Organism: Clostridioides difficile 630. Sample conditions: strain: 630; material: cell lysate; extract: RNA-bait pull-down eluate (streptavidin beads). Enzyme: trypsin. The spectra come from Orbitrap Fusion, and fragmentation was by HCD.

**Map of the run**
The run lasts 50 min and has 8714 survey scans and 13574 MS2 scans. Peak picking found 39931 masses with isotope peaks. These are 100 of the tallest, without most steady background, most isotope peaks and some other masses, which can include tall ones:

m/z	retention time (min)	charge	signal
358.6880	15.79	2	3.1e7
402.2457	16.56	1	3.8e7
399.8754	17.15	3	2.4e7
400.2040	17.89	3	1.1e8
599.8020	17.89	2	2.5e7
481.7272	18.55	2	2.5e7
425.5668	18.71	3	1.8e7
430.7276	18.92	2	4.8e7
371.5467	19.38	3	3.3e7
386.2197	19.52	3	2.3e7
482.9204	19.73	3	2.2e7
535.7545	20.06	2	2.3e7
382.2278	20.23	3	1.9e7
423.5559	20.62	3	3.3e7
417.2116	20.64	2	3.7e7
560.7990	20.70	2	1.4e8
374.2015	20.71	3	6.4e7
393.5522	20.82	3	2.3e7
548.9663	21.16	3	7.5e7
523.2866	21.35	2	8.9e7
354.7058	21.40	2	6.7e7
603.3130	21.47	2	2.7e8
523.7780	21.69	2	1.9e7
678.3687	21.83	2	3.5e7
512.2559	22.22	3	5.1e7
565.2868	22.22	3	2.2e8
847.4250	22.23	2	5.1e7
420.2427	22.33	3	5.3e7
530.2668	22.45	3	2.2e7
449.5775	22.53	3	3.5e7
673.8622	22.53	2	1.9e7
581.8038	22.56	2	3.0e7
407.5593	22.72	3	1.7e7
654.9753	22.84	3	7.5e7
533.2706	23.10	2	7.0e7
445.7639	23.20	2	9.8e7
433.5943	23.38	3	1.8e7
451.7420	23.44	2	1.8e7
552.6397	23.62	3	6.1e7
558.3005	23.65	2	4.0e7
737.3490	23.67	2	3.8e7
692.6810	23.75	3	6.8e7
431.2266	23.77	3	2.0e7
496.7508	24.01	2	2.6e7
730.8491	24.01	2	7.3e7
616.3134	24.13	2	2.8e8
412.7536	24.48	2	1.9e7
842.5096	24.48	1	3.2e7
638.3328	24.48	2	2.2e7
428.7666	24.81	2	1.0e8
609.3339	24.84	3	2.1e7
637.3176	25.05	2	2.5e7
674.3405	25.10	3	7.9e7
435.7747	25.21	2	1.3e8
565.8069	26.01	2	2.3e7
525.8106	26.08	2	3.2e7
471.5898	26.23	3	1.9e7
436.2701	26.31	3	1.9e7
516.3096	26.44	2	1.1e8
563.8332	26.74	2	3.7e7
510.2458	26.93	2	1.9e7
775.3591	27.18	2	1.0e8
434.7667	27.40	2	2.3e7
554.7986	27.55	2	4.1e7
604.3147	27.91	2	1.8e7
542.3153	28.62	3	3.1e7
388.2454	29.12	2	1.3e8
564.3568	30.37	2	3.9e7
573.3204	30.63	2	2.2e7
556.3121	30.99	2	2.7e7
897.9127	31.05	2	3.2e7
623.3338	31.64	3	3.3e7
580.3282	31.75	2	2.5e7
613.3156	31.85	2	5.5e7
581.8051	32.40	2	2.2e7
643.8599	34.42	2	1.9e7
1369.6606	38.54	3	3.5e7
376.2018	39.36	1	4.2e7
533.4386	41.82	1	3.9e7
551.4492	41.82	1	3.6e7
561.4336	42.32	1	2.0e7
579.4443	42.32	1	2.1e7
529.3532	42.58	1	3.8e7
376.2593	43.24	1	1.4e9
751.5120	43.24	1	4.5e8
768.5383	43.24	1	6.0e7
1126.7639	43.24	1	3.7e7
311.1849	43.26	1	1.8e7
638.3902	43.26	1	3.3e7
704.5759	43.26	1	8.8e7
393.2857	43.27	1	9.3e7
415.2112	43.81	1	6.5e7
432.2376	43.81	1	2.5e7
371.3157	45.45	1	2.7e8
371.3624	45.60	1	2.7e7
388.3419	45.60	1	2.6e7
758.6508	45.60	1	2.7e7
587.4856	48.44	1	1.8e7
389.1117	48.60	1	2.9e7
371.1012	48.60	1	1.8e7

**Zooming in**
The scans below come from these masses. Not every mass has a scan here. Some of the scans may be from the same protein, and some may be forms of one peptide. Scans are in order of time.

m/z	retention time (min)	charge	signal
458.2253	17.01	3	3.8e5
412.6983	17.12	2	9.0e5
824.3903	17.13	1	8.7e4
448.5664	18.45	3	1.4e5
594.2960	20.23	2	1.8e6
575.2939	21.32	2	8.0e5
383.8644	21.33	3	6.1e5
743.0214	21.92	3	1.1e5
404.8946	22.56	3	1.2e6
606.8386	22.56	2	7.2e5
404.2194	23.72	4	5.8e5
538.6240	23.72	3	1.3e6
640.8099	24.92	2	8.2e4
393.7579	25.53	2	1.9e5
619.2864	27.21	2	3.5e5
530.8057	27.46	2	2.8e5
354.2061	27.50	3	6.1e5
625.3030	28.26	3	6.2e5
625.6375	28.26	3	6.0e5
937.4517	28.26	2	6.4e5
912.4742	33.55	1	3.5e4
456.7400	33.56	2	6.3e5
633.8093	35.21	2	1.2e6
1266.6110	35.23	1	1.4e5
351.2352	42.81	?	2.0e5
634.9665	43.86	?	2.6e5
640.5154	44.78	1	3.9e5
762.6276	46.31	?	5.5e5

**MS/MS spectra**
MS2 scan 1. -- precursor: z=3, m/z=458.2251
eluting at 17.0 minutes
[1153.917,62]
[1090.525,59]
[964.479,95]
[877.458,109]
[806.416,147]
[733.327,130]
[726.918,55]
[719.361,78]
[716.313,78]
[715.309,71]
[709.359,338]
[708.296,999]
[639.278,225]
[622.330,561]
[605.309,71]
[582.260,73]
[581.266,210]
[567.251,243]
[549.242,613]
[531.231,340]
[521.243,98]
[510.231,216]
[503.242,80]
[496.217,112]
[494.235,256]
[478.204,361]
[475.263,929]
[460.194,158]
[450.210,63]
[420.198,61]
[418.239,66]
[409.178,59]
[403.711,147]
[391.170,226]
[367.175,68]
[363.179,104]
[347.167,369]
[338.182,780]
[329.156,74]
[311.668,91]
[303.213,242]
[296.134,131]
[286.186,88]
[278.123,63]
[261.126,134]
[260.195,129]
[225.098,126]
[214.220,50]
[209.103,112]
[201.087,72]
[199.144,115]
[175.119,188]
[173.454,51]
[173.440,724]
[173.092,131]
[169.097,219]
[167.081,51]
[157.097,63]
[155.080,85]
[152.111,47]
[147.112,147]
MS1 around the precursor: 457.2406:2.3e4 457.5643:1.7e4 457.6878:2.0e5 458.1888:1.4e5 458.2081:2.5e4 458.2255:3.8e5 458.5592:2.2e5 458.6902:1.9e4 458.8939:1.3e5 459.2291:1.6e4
Best match: EAAHSAPSFGDRK
ID confidence: 0.99
Next best: none
From: Delta-aminolevulinic acid dehydratase (hemB, Q180R7)
Fragment ions:
147.112	y1
303.213	y2
152.111	y2++
418.239	y3
475.263	y4
622.330	y5
311.668	y5++
709.359	y6
806.416	y7
403.711	y7++
877.458	y8
964.479	y9
201.087	b2
409.178	b4
496.217	b5
567.251	b6
286.186	y2-NH3
605.309	y5-NH3
391.170	b4-H2O
478.204	b5-H2O
549.242	b6-H2O
733.327	b8-H2O
173.092	a2
169.097	AP internal
209.103	AH internal
225.098	HS internal
278.123	AHS-H2O internal
296.134	AHS internal
329.156	GDR internal
367.175	AAHS internal

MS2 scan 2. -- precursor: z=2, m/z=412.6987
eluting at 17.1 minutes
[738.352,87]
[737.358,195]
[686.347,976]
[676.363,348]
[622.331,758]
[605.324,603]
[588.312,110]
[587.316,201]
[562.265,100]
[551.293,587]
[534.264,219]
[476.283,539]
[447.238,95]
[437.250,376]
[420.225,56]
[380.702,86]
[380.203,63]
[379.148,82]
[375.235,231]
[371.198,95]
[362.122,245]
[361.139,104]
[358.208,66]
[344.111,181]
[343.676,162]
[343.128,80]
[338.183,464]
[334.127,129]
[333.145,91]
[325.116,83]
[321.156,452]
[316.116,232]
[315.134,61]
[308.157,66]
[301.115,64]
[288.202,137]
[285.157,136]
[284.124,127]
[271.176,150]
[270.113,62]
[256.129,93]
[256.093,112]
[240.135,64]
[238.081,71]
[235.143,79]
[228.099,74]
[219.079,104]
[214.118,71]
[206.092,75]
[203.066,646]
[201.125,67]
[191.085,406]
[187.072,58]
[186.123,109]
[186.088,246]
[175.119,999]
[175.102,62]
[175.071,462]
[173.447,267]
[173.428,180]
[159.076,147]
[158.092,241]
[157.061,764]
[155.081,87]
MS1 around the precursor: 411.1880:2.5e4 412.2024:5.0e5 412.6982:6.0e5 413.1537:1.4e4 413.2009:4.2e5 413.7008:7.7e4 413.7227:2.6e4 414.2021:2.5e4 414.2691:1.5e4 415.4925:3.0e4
Best match: SDANVYR
ID confidence: 0.99
Next best: none
From: Acetoin dehydrogenase E1 component (TPP-dependent alpha subunit) (acoA, Q18CB6)
Fragment ions:
175.119	y1
338.183	y2
437.250	y3
551.293	y4
622.331	y5
737.358	y6
203.066	b2
158.092	y1-NH3
321.156	y2-NH3
420.225	y3-NH3
534.264	y4-NH3
256.093	b3-H2O
175.071	a2
285.157	ANV internal
301.115	DAN internal
Likely co-fragmented peptide: M[+15.9949]AETSLR [z=2] - b2 219.079, y2 288.202, y3 375.235, y4 476.283, y5 605.324, y6 676.363

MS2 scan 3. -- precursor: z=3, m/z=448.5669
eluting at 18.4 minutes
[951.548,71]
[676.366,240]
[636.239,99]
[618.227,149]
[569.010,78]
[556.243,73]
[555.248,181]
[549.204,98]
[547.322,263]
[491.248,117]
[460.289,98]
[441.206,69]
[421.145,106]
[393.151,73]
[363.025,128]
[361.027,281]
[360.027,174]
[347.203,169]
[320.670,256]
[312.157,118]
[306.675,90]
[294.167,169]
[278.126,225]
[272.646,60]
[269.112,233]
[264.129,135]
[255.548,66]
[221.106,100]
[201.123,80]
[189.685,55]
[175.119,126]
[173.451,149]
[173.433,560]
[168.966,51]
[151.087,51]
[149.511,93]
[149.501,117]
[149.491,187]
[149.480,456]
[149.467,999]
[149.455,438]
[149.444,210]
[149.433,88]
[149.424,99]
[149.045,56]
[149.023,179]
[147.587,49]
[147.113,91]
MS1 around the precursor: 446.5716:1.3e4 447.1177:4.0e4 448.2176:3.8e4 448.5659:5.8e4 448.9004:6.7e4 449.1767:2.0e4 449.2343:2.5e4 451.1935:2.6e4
Best match: RHM[+15.9949]NIESIATR
ID confidence: 0.99
Next best: none
From: Acetoin dehydrogenase E1 component (TPP-dependent alpha subunit) (acoA, Q18CB6)
Fragment ions:
175.119	y1
347.203	y3
460.289	y4
547.322	y5
676.366	y6
294.167	b2
147.587	b2++
441.206	b3
221.106	b3++
555.248	b4
278.126	b4++
491.248	b4-CH4SO

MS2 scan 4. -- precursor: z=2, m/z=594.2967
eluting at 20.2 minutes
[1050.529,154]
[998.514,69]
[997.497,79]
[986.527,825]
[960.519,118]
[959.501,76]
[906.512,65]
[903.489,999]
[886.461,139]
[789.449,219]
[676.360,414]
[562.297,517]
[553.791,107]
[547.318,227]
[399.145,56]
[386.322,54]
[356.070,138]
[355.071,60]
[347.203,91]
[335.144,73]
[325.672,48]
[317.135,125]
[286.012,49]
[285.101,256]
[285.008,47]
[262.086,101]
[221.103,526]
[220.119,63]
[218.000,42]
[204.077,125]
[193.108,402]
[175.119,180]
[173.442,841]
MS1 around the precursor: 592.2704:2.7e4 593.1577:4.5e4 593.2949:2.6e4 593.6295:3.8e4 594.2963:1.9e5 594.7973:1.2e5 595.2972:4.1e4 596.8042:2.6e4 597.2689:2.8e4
Relative to scan 3, the neutral mass is about 156.10 Da lighter. Recurring here: scan 3's y1, y3, y5 and y6. Moved by the same mass: scan 3's b3 to 285.101 (b2 here), b4 to 399.145 (b3 here).
Best match: HM[+15.9949]NIESIATR
ID confidence: 0.99
Next best: none
From: Acetoin dehydrogenase E1 component (TPP-dependent alpha subunit) (acoA, Q18CB6)
Fragment ions:
175.119	y1
347.203	y3
547.318	y5
676.360	y6
789.449	y7
903.489	y8
1050.529	y9
285.101	b2
399.145	b3
886.461	y8-NH3
986.527	y9-CH4SO
221.103	b2-CH4SO
335.144	b3-CH4SO
562.297	parent-CH4SO++

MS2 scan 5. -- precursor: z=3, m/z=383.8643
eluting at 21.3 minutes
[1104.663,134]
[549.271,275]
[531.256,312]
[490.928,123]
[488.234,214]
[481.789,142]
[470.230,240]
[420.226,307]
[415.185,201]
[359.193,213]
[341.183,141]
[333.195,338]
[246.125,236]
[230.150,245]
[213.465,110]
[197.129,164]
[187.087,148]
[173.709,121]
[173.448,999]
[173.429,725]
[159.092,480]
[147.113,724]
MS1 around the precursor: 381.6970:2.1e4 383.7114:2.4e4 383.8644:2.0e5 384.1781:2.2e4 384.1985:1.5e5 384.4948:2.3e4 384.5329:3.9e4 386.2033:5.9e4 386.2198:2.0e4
Best match: TKEEIESWK
ID confidence: 0.99
Next best: none
From: Acetoin dehydrogenase E1 component (TPP-dependent alpha subunit) (acoA, Q18CB6)
Fragment ions:
147.113	y1
333.195	y2
420.226	y3
549.271	y4
230.150	b2
359.193	b3
488.234	b4
531.256	y4-H2O
341.183	b3-H2O
470.230	b4-H2O
159.092	imm. W

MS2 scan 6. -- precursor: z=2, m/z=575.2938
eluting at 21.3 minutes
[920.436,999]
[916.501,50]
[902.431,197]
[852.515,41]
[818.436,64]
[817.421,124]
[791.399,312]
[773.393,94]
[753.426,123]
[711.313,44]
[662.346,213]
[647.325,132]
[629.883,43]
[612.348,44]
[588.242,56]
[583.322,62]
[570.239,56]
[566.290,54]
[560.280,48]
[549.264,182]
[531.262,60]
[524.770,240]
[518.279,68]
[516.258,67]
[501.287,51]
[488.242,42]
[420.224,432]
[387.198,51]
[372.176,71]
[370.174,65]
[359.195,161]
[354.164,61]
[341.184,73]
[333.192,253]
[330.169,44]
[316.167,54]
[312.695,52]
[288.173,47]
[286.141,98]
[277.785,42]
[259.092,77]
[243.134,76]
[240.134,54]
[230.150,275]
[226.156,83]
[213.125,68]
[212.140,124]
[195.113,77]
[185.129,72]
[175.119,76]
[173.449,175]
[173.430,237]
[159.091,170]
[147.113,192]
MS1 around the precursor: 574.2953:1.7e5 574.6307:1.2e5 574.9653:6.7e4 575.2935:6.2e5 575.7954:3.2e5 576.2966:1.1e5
Same neutral mass as scan 5, at another charge and at about the same time. Recurring here: that scan's b2, b3, b4, y1, y2, y3 and y4.
Best match: TKEEIESWK
ID confidence: 0.99
Next best: none
From: Acetoin dehydrogenase E1 component (TPP-dependent alpha subunit) (acoA, Q18CB6)
Fragment ions:
147.113	y1
333.192	y2
420.224	y3
549.264	y4
662.346	y5
791.399	y6
920.436	y7
524.770	y8++
230.150	b2
359.195	b3
488.242	b4
316.167	y2-NH3
531.262	y4-H2O
773.393	y6-H2O
387.198	y6-H2O++
902.431	y7-H2O
516.258	y8-NH3++
212.140	b2-H2O
213.125	b2-NH3
341.184	b3-H2O
566.290	parent-H2O++
243.134	EI internal
259.092	EE internal
354.164	EEI-H2O internal
372.176	EEI internal
159.091	imm. W

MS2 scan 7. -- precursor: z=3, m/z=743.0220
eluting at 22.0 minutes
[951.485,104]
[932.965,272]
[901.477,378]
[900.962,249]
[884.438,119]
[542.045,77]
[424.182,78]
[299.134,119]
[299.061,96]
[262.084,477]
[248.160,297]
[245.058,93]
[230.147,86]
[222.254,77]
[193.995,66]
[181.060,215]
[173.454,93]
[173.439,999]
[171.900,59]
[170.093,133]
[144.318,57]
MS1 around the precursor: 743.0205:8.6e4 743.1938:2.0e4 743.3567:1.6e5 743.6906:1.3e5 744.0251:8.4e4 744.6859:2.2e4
Best match: NM[+15.9949]TPQDTLQRPNTM[+15.9949]YGVTK
ID confidence: 0.60
Next best: none
From: L-threonine 3-dehydrogenase (CD630_17920, Q187A2), if the peptide is right
Fragment ions:
248.160	y2
884.438	y15++
932.965	y16++
262.084	b2
230.147	y2-H2O
900.962	y16-CH4SO++
245.058	b2-NH3
299.134	b3-CH4SO

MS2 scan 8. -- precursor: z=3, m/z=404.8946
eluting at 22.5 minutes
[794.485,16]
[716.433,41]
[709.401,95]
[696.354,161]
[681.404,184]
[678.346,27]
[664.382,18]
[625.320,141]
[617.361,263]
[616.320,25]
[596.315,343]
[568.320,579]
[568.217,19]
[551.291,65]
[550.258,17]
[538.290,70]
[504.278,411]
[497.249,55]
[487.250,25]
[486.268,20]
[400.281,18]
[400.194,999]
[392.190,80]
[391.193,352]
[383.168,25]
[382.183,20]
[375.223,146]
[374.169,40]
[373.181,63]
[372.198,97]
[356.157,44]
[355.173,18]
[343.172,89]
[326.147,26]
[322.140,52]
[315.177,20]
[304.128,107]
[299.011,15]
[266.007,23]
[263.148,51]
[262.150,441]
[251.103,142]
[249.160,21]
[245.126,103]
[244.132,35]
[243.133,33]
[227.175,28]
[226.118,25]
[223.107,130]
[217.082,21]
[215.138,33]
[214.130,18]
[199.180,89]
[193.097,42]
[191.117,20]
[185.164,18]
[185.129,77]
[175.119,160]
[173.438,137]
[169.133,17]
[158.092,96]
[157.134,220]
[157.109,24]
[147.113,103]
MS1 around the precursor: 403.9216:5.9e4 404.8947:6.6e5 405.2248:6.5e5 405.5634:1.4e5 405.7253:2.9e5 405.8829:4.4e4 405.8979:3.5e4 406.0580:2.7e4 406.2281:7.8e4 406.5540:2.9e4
Best match: RGEGPVLIESR
ID confidence: 0.99
Next best: none
From: Acetoin dehydrogenase E1 component (TPP-dependent alpha subunit) (acoA, Q18CB6)
Fragment ions:
175.119	y1
262.150	y2
391.193	y3
504.278	y4
617.361	y5
716.433	y6
214.130	b2
343.172	b3
400.194	b4
497.249	b5
596.315	b6
709.401	b7
157.109	y1-H2O
158.092	y1-NH3
245.126	y2-NH3
373.181	y3-H2O
374.169	y3-NH3
486.268	y4-H2O
487.250	y4-NH3
244.132	y4-NH3++
326.147	b3-NH3
382.183	b4-H2O
383.168	b4-NH3
315.177	a3
372.198	a4
568.320	a6
681.404	a7
199.180	LI-CO internal
215.138	IE-CO internal
217.082	ES internal
227.175	LI internal
243.133	IE internal

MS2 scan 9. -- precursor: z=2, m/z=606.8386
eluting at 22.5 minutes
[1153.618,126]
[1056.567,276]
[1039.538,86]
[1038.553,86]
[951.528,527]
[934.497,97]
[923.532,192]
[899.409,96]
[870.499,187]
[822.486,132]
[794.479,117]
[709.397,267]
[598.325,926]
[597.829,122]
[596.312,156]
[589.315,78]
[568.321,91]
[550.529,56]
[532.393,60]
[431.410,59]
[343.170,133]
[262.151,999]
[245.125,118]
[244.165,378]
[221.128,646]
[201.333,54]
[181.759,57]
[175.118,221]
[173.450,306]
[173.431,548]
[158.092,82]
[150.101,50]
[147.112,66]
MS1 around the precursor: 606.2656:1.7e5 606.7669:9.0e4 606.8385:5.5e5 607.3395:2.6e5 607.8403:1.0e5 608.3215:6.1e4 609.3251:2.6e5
Same neutral mass as scan 8, in a different charge state and at about the same time. The peaks in common include that scan's b3, b6, b7, y1 and y2.
Best match: RGEGPVLIESR
ID confidence: 0.99
Next best: none
From: Acetoin dehydrogenase E1 component (TPP-dependent alpha subunit) (acoA, Q18CB6)
Fragment ions:
175.118	y1
262.151	y2
870.499	y8
1056.567	y10
343.170	b3
596.312	b6
709.397	b7
822.486	b8
951.528	b9
1038.553	b10
158.092	y1-NH3
245.125	y2-NH3
1039.538	y10-NH3
934.497	b9-NH3
568.321	a6
923.532	a9
597.829	parent-H2O++
598.325	parent-NH3++

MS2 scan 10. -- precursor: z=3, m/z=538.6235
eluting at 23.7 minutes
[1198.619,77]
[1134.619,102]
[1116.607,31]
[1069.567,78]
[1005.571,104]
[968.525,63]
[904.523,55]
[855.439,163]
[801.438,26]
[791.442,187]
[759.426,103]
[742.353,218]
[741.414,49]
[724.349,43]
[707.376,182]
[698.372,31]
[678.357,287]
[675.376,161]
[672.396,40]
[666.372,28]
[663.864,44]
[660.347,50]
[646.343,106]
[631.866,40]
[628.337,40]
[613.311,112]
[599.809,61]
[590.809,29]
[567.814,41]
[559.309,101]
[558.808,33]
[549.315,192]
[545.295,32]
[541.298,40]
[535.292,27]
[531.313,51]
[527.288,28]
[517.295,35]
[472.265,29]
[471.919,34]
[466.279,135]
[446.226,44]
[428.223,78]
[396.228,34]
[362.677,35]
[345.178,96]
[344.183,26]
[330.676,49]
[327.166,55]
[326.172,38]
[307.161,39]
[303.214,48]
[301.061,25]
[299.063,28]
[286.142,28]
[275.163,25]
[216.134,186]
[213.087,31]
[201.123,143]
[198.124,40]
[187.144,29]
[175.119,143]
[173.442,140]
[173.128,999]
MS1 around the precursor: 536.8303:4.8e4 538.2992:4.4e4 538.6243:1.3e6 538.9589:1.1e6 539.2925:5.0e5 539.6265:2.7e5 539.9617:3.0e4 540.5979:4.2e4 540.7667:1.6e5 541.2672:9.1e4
Best match: SISKETLLEM[+15.9949]YKR
ID confidence: 0.99
Next best: none
From: Acetoin dehydrogenase E1 component (TPP-dependent alpha subunit) (acoA, Q18CB6)
Fragment ions:
175.119	y1
303.214	y2
466.279	y3
613.311	y4
307.161	y4++
742.353	y5
855.439	y6
428.223	y6++
968.525	y7
1069.567	y8
535.292	y8++
1198.619	y9
599.809	y9++
663.864	y10++
707.376	y11++
471.919	y11+++
201.123	b2
545.295	b5
646.343	b6
759.426	b7
549.315	y4-CH4SO
275.163	y4-CH4SO++
678.357	y5-CH4SO
724.349	y5-H2O
362.677	y5-H2O++
791.442	y6-CH4SO
396.228	y6-CH4SO++
904.523	y7-CH4SO
1005.571	y8-CH4SO
1134.619	y9-CH4SO
567.814	y9-CH4SO++
590.809	y9-H2O++
675.376	y11-CH4SO++
698.372	y11-H2O++
527.288	b5-H2O
628.337	b6-H2O
741.414	b7-H2O
173.128	a2
517.295	a5
198.124	SK-H2O internal
216.134	SK internal
326.172	ETL-H2O internal
327.166	SKE-H2O internal
344.183	ETL internal
345.178	SKE internal
446.226	SKET internal

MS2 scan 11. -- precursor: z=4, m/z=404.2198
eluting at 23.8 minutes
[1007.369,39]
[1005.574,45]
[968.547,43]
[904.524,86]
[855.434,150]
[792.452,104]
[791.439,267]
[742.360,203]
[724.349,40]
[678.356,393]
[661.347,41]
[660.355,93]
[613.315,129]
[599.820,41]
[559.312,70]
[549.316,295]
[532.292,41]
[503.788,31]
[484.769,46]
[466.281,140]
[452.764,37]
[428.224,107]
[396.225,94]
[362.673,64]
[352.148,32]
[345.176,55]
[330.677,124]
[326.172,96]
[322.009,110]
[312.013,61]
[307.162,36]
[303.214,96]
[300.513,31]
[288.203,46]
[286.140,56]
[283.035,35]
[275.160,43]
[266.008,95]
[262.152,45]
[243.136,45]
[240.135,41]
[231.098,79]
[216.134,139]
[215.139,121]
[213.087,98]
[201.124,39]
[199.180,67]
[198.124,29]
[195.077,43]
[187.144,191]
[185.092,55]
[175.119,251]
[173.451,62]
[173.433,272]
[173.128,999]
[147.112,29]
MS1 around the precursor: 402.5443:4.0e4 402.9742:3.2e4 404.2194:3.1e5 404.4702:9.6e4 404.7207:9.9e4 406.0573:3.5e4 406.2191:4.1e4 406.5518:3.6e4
Same neutral mass as scan 10, in a different charge state and at about the same time. The peaks in common include scan 10's y2, y3, y4, y4++, y5, y6, y6++ and y9++.
Best match: SISKETLLEM[+15.9949]YKR
ID confidence: 0.99
Next best: none
From: Acetoin dehydrogenase E1 component (TPP-dependent alpha subunit) (acoA, Q18CB6)
Fragment ions:
175.119	y1
303.214	y2
466.281	y3
613.315	y4
307.162	y4++
742.360	y5
855.434	y6
428.224	y6++
484.769	y7++
599.820	y9++
201.124	b2
549.316	y4-CH4SO
275.160	y4-CH4SO++
678.356	y5-CH4SO
724.349	y5-H2O
362.673	y5-H2O++
791.439	y6-CH4SO
396.225	y6-CH4SO++
904.524	y7-CH4SO
452.764	y7-CH4SO++
1005.574	y8-CH4SO
173.128	a2
345.176	SKE internal

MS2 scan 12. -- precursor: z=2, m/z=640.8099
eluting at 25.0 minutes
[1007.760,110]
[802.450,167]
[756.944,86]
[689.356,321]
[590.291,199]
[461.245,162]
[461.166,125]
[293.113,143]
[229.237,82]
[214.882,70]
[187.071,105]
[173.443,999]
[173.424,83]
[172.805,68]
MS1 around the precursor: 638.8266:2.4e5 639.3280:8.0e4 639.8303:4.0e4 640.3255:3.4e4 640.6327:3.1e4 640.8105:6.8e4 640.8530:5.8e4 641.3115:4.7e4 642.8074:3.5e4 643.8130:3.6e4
Best match: EGYEIVEAGTGR
ID confidence: 0.90
Next best: none
From: Stage 0 sporulation protein A homolog (CD630_17820, Q186Z2)
Fragment ions:
461.245	y5
590.291	y6
689.356	y7
802.450	y8
187.071	b2
461.166	b4-H2O

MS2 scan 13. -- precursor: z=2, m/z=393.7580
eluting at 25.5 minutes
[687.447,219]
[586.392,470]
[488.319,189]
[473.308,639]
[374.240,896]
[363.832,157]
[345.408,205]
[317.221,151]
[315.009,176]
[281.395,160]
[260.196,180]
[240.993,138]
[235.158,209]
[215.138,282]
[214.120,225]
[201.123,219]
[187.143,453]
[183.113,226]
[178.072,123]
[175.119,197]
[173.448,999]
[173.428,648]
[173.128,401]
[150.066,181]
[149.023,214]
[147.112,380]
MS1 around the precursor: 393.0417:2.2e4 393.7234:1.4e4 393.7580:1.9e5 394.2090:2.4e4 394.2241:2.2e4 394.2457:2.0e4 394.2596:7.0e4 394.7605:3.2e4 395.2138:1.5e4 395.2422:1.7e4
Best match: SLLVNLK
ID confidence: 0.85
Next best: VTIVGGLK (0.05)
The fragments do not clearly separate these candidates.
Fragment ions for the leading candidate:
147.112	y1
260.196	y2
374.240	y3
473.308	y4
586.392	y5
201.123	b2
183.113	b2-H2O
173.128	a2
214.120	VN internal

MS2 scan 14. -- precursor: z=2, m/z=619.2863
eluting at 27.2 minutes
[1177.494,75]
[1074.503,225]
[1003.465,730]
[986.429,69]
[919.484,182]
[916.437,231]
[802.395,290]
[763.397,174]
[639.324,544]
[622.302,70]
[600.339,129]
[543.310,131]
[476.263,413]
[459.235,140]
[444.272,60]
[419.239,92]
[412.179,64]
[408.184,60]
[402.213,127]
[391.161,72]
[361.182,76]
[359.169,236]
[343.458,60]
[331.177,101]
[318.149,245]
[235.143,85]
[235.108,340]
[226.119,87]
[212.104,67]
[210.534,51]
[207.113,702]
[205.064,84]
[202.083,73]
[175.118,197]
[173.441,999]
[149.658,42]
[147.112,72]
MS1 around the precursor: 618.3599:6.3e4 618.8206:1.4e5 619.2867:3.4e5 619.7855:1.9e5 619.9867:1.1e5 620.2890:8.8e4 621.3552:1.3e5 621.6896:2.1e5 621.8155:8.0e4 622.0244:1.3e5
Best match: YASNYYGPFR
ID confidence: 0.99
Next best: none
From: Delta-aminolevulinic acid dehydratase (hemB, Q180R7)
Fragment ions:
175.118	y1
419.239	y3
476.263	y4
639.324	y5
802.395	y6
916.437	y7
1003.465	y8
1074.503	y9
235.108	b2
402.213	y3-NH3
459.235	y4-NH3
622.302	y5-NH3
986.429	y8-NH3
207.113	a2
202.083	SN internal

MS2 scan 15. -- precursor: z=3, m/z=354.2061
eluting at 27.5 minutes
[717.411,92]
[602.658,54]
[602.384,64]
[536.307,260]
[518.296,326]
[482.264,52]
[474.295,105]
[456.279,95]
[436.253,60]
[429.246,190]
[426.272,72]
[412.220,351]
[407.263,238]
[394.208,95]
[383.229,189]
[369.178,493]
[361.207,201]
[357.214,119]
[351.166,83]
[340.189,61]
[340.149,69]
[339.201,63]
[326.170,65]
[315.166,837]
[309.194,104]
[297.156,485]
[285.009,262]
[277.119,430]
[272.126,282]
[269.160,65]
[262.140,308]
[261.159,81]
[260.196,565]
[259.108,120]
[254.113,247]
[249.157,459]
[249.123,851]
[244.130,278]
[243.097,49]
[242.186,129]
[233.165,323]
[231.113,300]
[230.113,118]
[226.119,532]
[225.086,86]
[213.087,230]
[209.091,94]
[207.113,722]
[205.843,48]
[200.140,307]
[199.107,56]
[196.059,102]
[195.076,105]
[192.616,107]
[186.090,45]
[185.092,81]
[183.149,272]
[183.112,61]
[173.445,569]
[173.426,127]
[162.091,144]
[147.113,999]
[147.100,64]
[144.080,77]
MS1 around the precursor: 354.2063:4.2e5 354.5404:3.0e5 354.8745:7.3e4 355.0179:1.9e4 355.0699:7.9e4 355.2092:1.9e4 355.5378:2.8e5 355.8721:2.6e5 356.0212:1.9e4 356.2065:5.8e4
Best match: AKDPIEFLK
ID confidence: 0.99
Next best: none
From: Acetoin dehydrogenase E1 component (TPP-dependent alpha subunit) (acoA, Q18CB6)
Fragment ions:
147.113	y1
260.196	y2
407.263	y3
536.307	y4
200.140	b2
315.166	b3
412.220	b4
242.186	y2-H2O
518.296	y4-H2O
183.112	b2-NH3
297.156	b3-H2O
394.208	b4-H2O
326.170	DPI internal
340.189	PIE internal

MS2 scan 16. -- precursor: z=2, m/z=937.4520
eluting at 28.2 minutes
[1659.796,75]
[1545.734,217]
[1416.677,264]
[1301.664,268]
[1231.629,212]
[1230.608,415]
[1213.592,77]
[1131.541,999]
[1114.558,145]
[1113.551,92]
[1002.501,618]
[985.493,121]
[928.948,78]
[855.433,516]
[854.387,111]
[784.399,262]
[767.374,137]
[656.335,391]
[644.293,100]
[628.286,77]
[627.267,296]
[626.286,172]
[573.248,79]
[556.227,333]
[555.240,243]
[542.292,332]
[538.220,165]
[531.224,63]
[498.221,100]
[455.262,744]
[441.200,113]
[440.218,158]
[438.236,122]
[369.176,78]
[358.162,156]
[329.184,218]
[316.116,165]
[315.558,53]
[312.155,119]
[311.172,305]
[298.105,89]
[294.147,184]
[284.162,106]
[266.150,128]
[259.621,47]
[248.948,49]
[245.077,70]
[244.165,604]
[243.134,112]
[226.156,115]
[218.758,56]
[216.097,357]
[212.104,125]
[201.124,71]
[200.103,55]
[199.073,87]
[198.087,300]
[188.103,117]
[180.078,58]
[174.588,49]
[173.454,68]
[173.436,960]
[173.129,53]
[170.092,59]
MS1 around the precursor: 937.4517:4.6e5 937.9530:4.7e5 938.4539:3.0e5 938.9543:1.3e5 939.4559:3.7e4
Best match: QSIEDAVEFAQNSPNPK
ID confidence: 0.99
Next best: none
From: Acetoin dehydrogenase E1 component (TPP-dependent alpha subunit) (acoA, Q18CB6)
Fragment ions:
244.165	y2
455.262	y4
542.292	y5
656.335	y6
784.399	y7
855.433	y8
1002.501	y9
1131.541	y10
1230.608	y11
1301.664	y12
1416.677	y13
1545.734	y14
216.097	b2
329.184	b3
573.248	b5
644.293	b6
226.156	y2-H2O
438.236	y4-NH3
767.374	y7-NH3
985.493	y9-NH3
1113.551	y10-H2O
1213.592	y11-NH3
198.087	b2-H2O
199.073	b2-NH3
311.172	b3-H2O
312.155	b3-NH3
440.218	b4-H2O
441.200	b4-NH3
555.240	b5-H2O
556.227	b5-NH3
626.286	b6-H2O
627.267	b6-NH3
854.387	b8-H2O
188.103	a2
928.948	parent-NH3++
173.129	SI-CO internal
200.103	AQ internal
201.124	SI internal
212.104	PN internal
243.134	IE internal
245.077	ED internal
298.105	EDA-H2O internal
316.116	EDA internal
358.162	IED internal

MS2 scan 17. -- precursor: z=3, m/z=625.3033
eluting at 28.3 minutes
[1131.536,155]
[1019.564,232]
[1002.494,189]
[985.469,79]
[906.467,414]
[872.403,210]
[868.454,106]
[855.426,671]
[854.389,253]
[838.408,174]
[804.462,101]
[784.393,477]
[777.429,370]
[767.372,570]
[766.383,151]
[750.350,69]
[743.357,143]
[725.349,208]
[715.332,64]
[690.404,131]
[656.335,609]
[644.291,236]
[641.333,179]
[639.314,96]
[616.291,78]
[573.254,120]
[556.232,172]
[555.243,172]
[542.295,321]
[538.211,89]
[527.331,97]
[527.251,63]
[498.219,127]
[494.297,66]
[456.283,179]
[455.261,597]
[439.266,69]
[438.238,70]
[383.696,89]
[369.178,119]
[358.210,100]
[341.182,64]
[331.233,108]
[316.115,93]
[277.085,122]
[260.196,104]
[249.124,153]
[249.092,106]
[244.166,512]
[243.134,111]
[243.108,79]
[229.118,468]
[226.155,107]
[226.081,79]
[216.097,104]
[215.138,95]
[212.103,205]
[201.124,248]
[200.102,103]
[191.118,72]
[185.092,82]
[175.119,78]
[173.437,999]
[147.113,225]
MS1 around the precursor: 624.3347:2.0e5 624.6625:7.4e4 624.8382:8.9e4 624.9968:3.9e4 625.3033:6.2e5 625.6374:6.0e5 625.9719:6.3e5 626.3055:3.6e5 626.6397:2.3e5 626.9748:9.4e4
Same neutral mass as scan 16, in a different charge state and at about the same time. Recurring here: scan 16's y2, y4, y5, y6, y7, y8, y9 and y10.
Best match: QSIEDAVEFAQNSPNPK
ID confidence: 0.99
Next best: none
From: Acetoin dehydrogenase E1 component (TPP-dependent alpha subunit) (acoA, Q18CB6)
Fragment ions:
147.113	y1
244.166	y2
358.210	y3
455.261	y4
542.295	y5
656.335	y6
784.393	y7
855.426	y8
1002.494	y9
1131.536	y10
216.097	b2
573.254	b5
644.291	b6
743.357	b7
872.403	b8
226.155	y2-H2O
341.182	y3-NH3
438.238	y4-NH3
639.314	y6-NH3
766.383	y7-H2O
767.372	y7-NH3
383.696	y7-H2O++
838.408	y8-NH3
985.469	y9-NH3
555.243	b5-H2O
556.232	b5-NH3
725.349	b7-H2O
854.389	b8-H2O
616.291	a6
185.092	SP internal
200.102	AQ internal
201.124	SI internal
212.103	PN internal
215.138	IE-CO internal
229.118	VE internal
243.108	QN internal
243.134	IE internal
316.115	EDA internal

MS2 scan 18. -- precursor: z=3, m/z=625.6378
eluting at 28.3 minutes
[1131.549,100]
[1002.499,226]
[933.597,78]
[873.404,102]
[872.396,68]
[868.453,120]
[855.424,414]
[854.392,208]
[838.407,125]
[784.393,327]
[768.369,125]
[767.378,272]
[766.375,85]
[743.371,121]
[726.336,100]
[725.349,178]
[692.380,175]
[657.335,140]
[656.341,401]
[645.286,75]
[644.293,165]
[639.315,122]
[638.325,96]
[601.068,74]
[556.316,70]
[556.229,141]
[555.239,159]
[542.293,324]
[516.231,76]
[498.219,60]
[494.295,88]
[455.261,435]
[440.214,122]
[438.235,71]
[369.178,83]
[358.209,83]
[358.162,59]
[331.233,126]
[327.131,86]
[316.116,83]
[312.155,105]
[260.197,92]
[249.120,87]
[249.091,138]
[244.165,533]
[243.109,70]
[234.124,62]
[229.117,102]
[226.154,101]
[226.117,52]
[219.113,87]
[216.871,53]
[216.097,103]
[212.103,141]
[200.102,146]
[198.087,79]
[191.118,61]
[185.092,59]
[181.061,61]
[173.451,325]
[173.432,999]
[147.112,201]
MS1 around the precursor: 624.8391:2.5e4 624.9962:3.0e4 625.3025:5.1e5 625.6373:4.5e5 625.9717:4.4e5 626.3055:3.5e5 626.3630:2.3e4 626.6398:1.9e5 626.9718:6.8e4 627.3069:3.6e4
Best match: QSIEDAVEFAQNSPNPK with an M+1 precursor
ID confidence: 0.99
Next best: none
From: Acetoin dehydrogenase E1 component (TPP-dependent alpha subunit) (acoA, Q18CB6)
Fragment ions:
147.112	y1
244.165	y2
358.209	y3
455.261	y4
542.293	y5
656.341	y6
784.393	y7
855.424	y8
1002.499	y9
1131.549	y10
873.404	y16++
216.097	b2
644.293	b6
872.396	b8
226.154	y2-H2O
438.235	y4-NH3
638.325	y6-H2O
639.315	y6-NH3
766.375	y7-H2O
767.378	y7-NH3
838.407	y8-NH3
198.087	b2-H2O
312.155	b3-NH3
440.214	b4-H2O
555.239	b5-H2O
556.229	b5-NH3
725.349	b7-H2O
726.336	b7-NH3
854.392	b8-H2O
185.092	SP internal
191.118	FA-CO internal
200.102	AQ internal
212.103	PN internal
219.113	FA internal
229.117	VE internal
243.109	QN internal
316.116	EDA internal
358.162	IED internal

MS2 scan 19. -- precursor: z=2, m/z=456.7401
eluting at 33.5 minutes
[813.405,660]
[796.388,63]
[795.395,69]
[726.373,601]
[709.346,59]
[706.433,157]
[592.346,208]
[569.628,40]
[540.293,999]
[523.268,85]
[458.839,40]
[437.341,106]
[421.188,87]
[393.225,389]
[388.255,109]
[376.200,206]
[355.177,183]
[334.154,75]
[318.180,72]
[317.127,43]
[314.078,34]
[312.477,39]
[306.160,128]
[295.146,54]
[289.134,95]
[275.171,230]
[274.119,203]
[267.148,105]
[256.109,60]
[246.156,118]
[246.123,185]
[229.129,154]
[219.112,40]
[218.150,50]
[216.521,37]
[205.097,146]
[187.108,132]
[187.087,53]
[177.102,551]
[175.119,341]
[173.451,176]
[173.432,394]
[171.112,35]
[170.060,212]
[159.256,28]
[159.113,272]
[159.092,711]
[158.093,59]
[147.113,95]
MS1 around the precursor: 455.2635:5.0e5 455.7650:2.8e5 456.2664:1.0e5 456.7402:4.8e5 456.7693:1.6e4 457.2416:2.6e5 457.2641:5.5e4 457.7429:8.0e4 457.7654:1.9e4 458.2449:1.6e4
Best match: VSWFFAR
ID confidence: 0.99
Next best: none
From: Acetoin dehydrogenase E1 component (TPP-dependent alpha subunit) (acoA, Q18CB6)
Fragment ions:
175.119	y1
246.156	y2
393.225	y3
540.293	y4
726.373	y5
813.405	y6
187.108	b2
158.093	y1-NH3
229.129	y2-NH3
376.200	y3-NH3
523.268	y4-NH3
709.346	y5-NH3
795.395	y6-H2O
355.177	b3-H2O
159.113	a2
219.112	FA internal
246.123	SW-CO internal
256.109	SW-H2O internal
267.148	FF-CO internal
274.119	SW internal
295.146	FF internal
306.160	WF-CO internal
334.154	WF internal
421.188	SWF internal
159.092	imm. W
Likely co-fragmented peptide: GFLGFIGAK [z=2] - y1 147.113, b2 205.097, y2 218.150, y3 275.171, b3 318.180, y4 388.255, y6 592.346

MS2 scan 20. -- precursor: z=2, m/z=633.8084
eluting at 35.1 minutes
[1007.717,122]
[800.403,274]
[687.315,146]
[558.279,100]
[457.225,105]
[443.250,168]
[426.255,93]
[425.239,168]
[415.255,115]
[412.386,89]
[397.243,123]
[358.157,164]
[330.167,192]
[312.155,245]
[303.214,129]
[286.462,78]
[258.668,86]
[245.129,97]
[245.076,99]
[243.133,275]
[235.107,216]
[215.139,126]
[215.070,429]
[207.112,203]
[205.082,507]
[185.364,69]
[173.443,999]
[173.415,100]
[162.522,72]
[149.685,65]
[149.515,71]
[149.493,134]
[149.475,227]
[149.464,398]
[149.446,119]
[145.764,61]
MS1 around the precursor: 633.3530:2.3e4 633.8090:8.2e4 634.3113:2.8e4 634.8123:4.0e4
Best match: IESLLEDVYAD
ID confidence: 0.99
Next best: none
From: Acetoin dehydrogenase E1 component (TPP-dependent alpha subunit) (acoA, Q18CB6)
Fragment ions:
205.082	y2
243.133	b2
330.167	b3
443.250	b4
800.403	b7
312.155	b3-H2O
425.239	b4-H2O
215.139	a2
415.255	a4

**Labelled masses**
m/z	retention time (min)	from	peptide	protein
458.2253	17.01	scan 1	EAAHSAPSFGDRK	hemB
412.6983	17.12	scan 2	SDANVYR	acoA
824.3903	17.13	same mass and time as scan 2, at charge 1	SDANVYR	acoA
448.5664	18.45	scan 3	RHM[+15.9949]NIESIATR	acoA
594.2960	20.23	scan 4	HM[+15.9949]NIESIATR	acoA
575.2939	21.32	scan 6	TKEEIESWK	acoA
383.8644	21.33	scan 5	TKEEIESWK	acoA
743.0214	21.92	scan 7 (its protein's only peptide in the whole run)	NM[+15.9949]TPQDTLQRPNTM[+15.9949]YGVTK (uncertain)	L-threonine 3-dehydrogenase (Q187A2), if the peptide is right (rests on one peptide)
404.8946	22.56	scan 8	RGEGPVLIESR	acoA
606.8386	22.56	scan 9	RGEGPVLIESR	acoA
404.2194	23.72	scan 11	SISKETLLEM[+15.9949]YKR	acoA
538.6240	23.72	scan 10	SISKETLLEM[+15.9949]YKR	acoA
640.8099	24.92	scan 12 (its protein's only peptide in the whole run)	EGYEIVEAGTGR	Stage 0 sporulation protein A homolog (Q186Z2) (rests on one peptide)
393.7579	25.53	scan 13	SLLVNLK	-
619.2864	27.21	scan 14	YASNYYGPFR	hemB
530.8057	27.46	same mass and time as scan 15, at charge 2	AKDPIEFLK	acoA
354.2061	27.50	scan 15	AKDPIEFLK	acoA
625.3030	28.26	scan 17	QSIEDAVEFAQNSPNPK	acoA
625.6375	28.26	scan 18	QSIEDAVEFAQNSPNPK with an M+1 precursor	acoA
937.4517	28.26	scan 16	QSIEDAVEFAQNSPNPK	acoA
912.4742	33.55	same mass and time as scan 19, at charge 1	VSWFFAR	acoA
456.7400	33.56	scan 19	VSWFFAR	acoA
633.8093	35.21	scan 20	IESLLEDVYAD	acoA
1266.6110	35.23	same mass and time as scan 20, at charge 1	IESLLEDVYAD	acoA
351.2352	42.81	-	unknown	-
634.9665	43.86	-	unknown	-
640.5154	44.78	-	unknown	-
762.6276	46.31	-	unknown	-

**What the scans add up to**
- Scans 1 and 14: 2 peptides of Delta-aminolevulinic acid dehydratase (hemB, Q180R7). These scans cover residues 194-216 of its 321 residues.
- Scans 2, 3, 4, 5, 6, 8, 9, 10, 11, 15, 16, 17, 18, 19 and 20: 10 peptides of Acetoin dehydrogenase E1 component (TPP-dependent alpha subunit) (acoA, Q18CB6). These scans cover residues 4-16, 27-33, 186-196, 228-238, 248-272 and 295-322 of its 322 residues.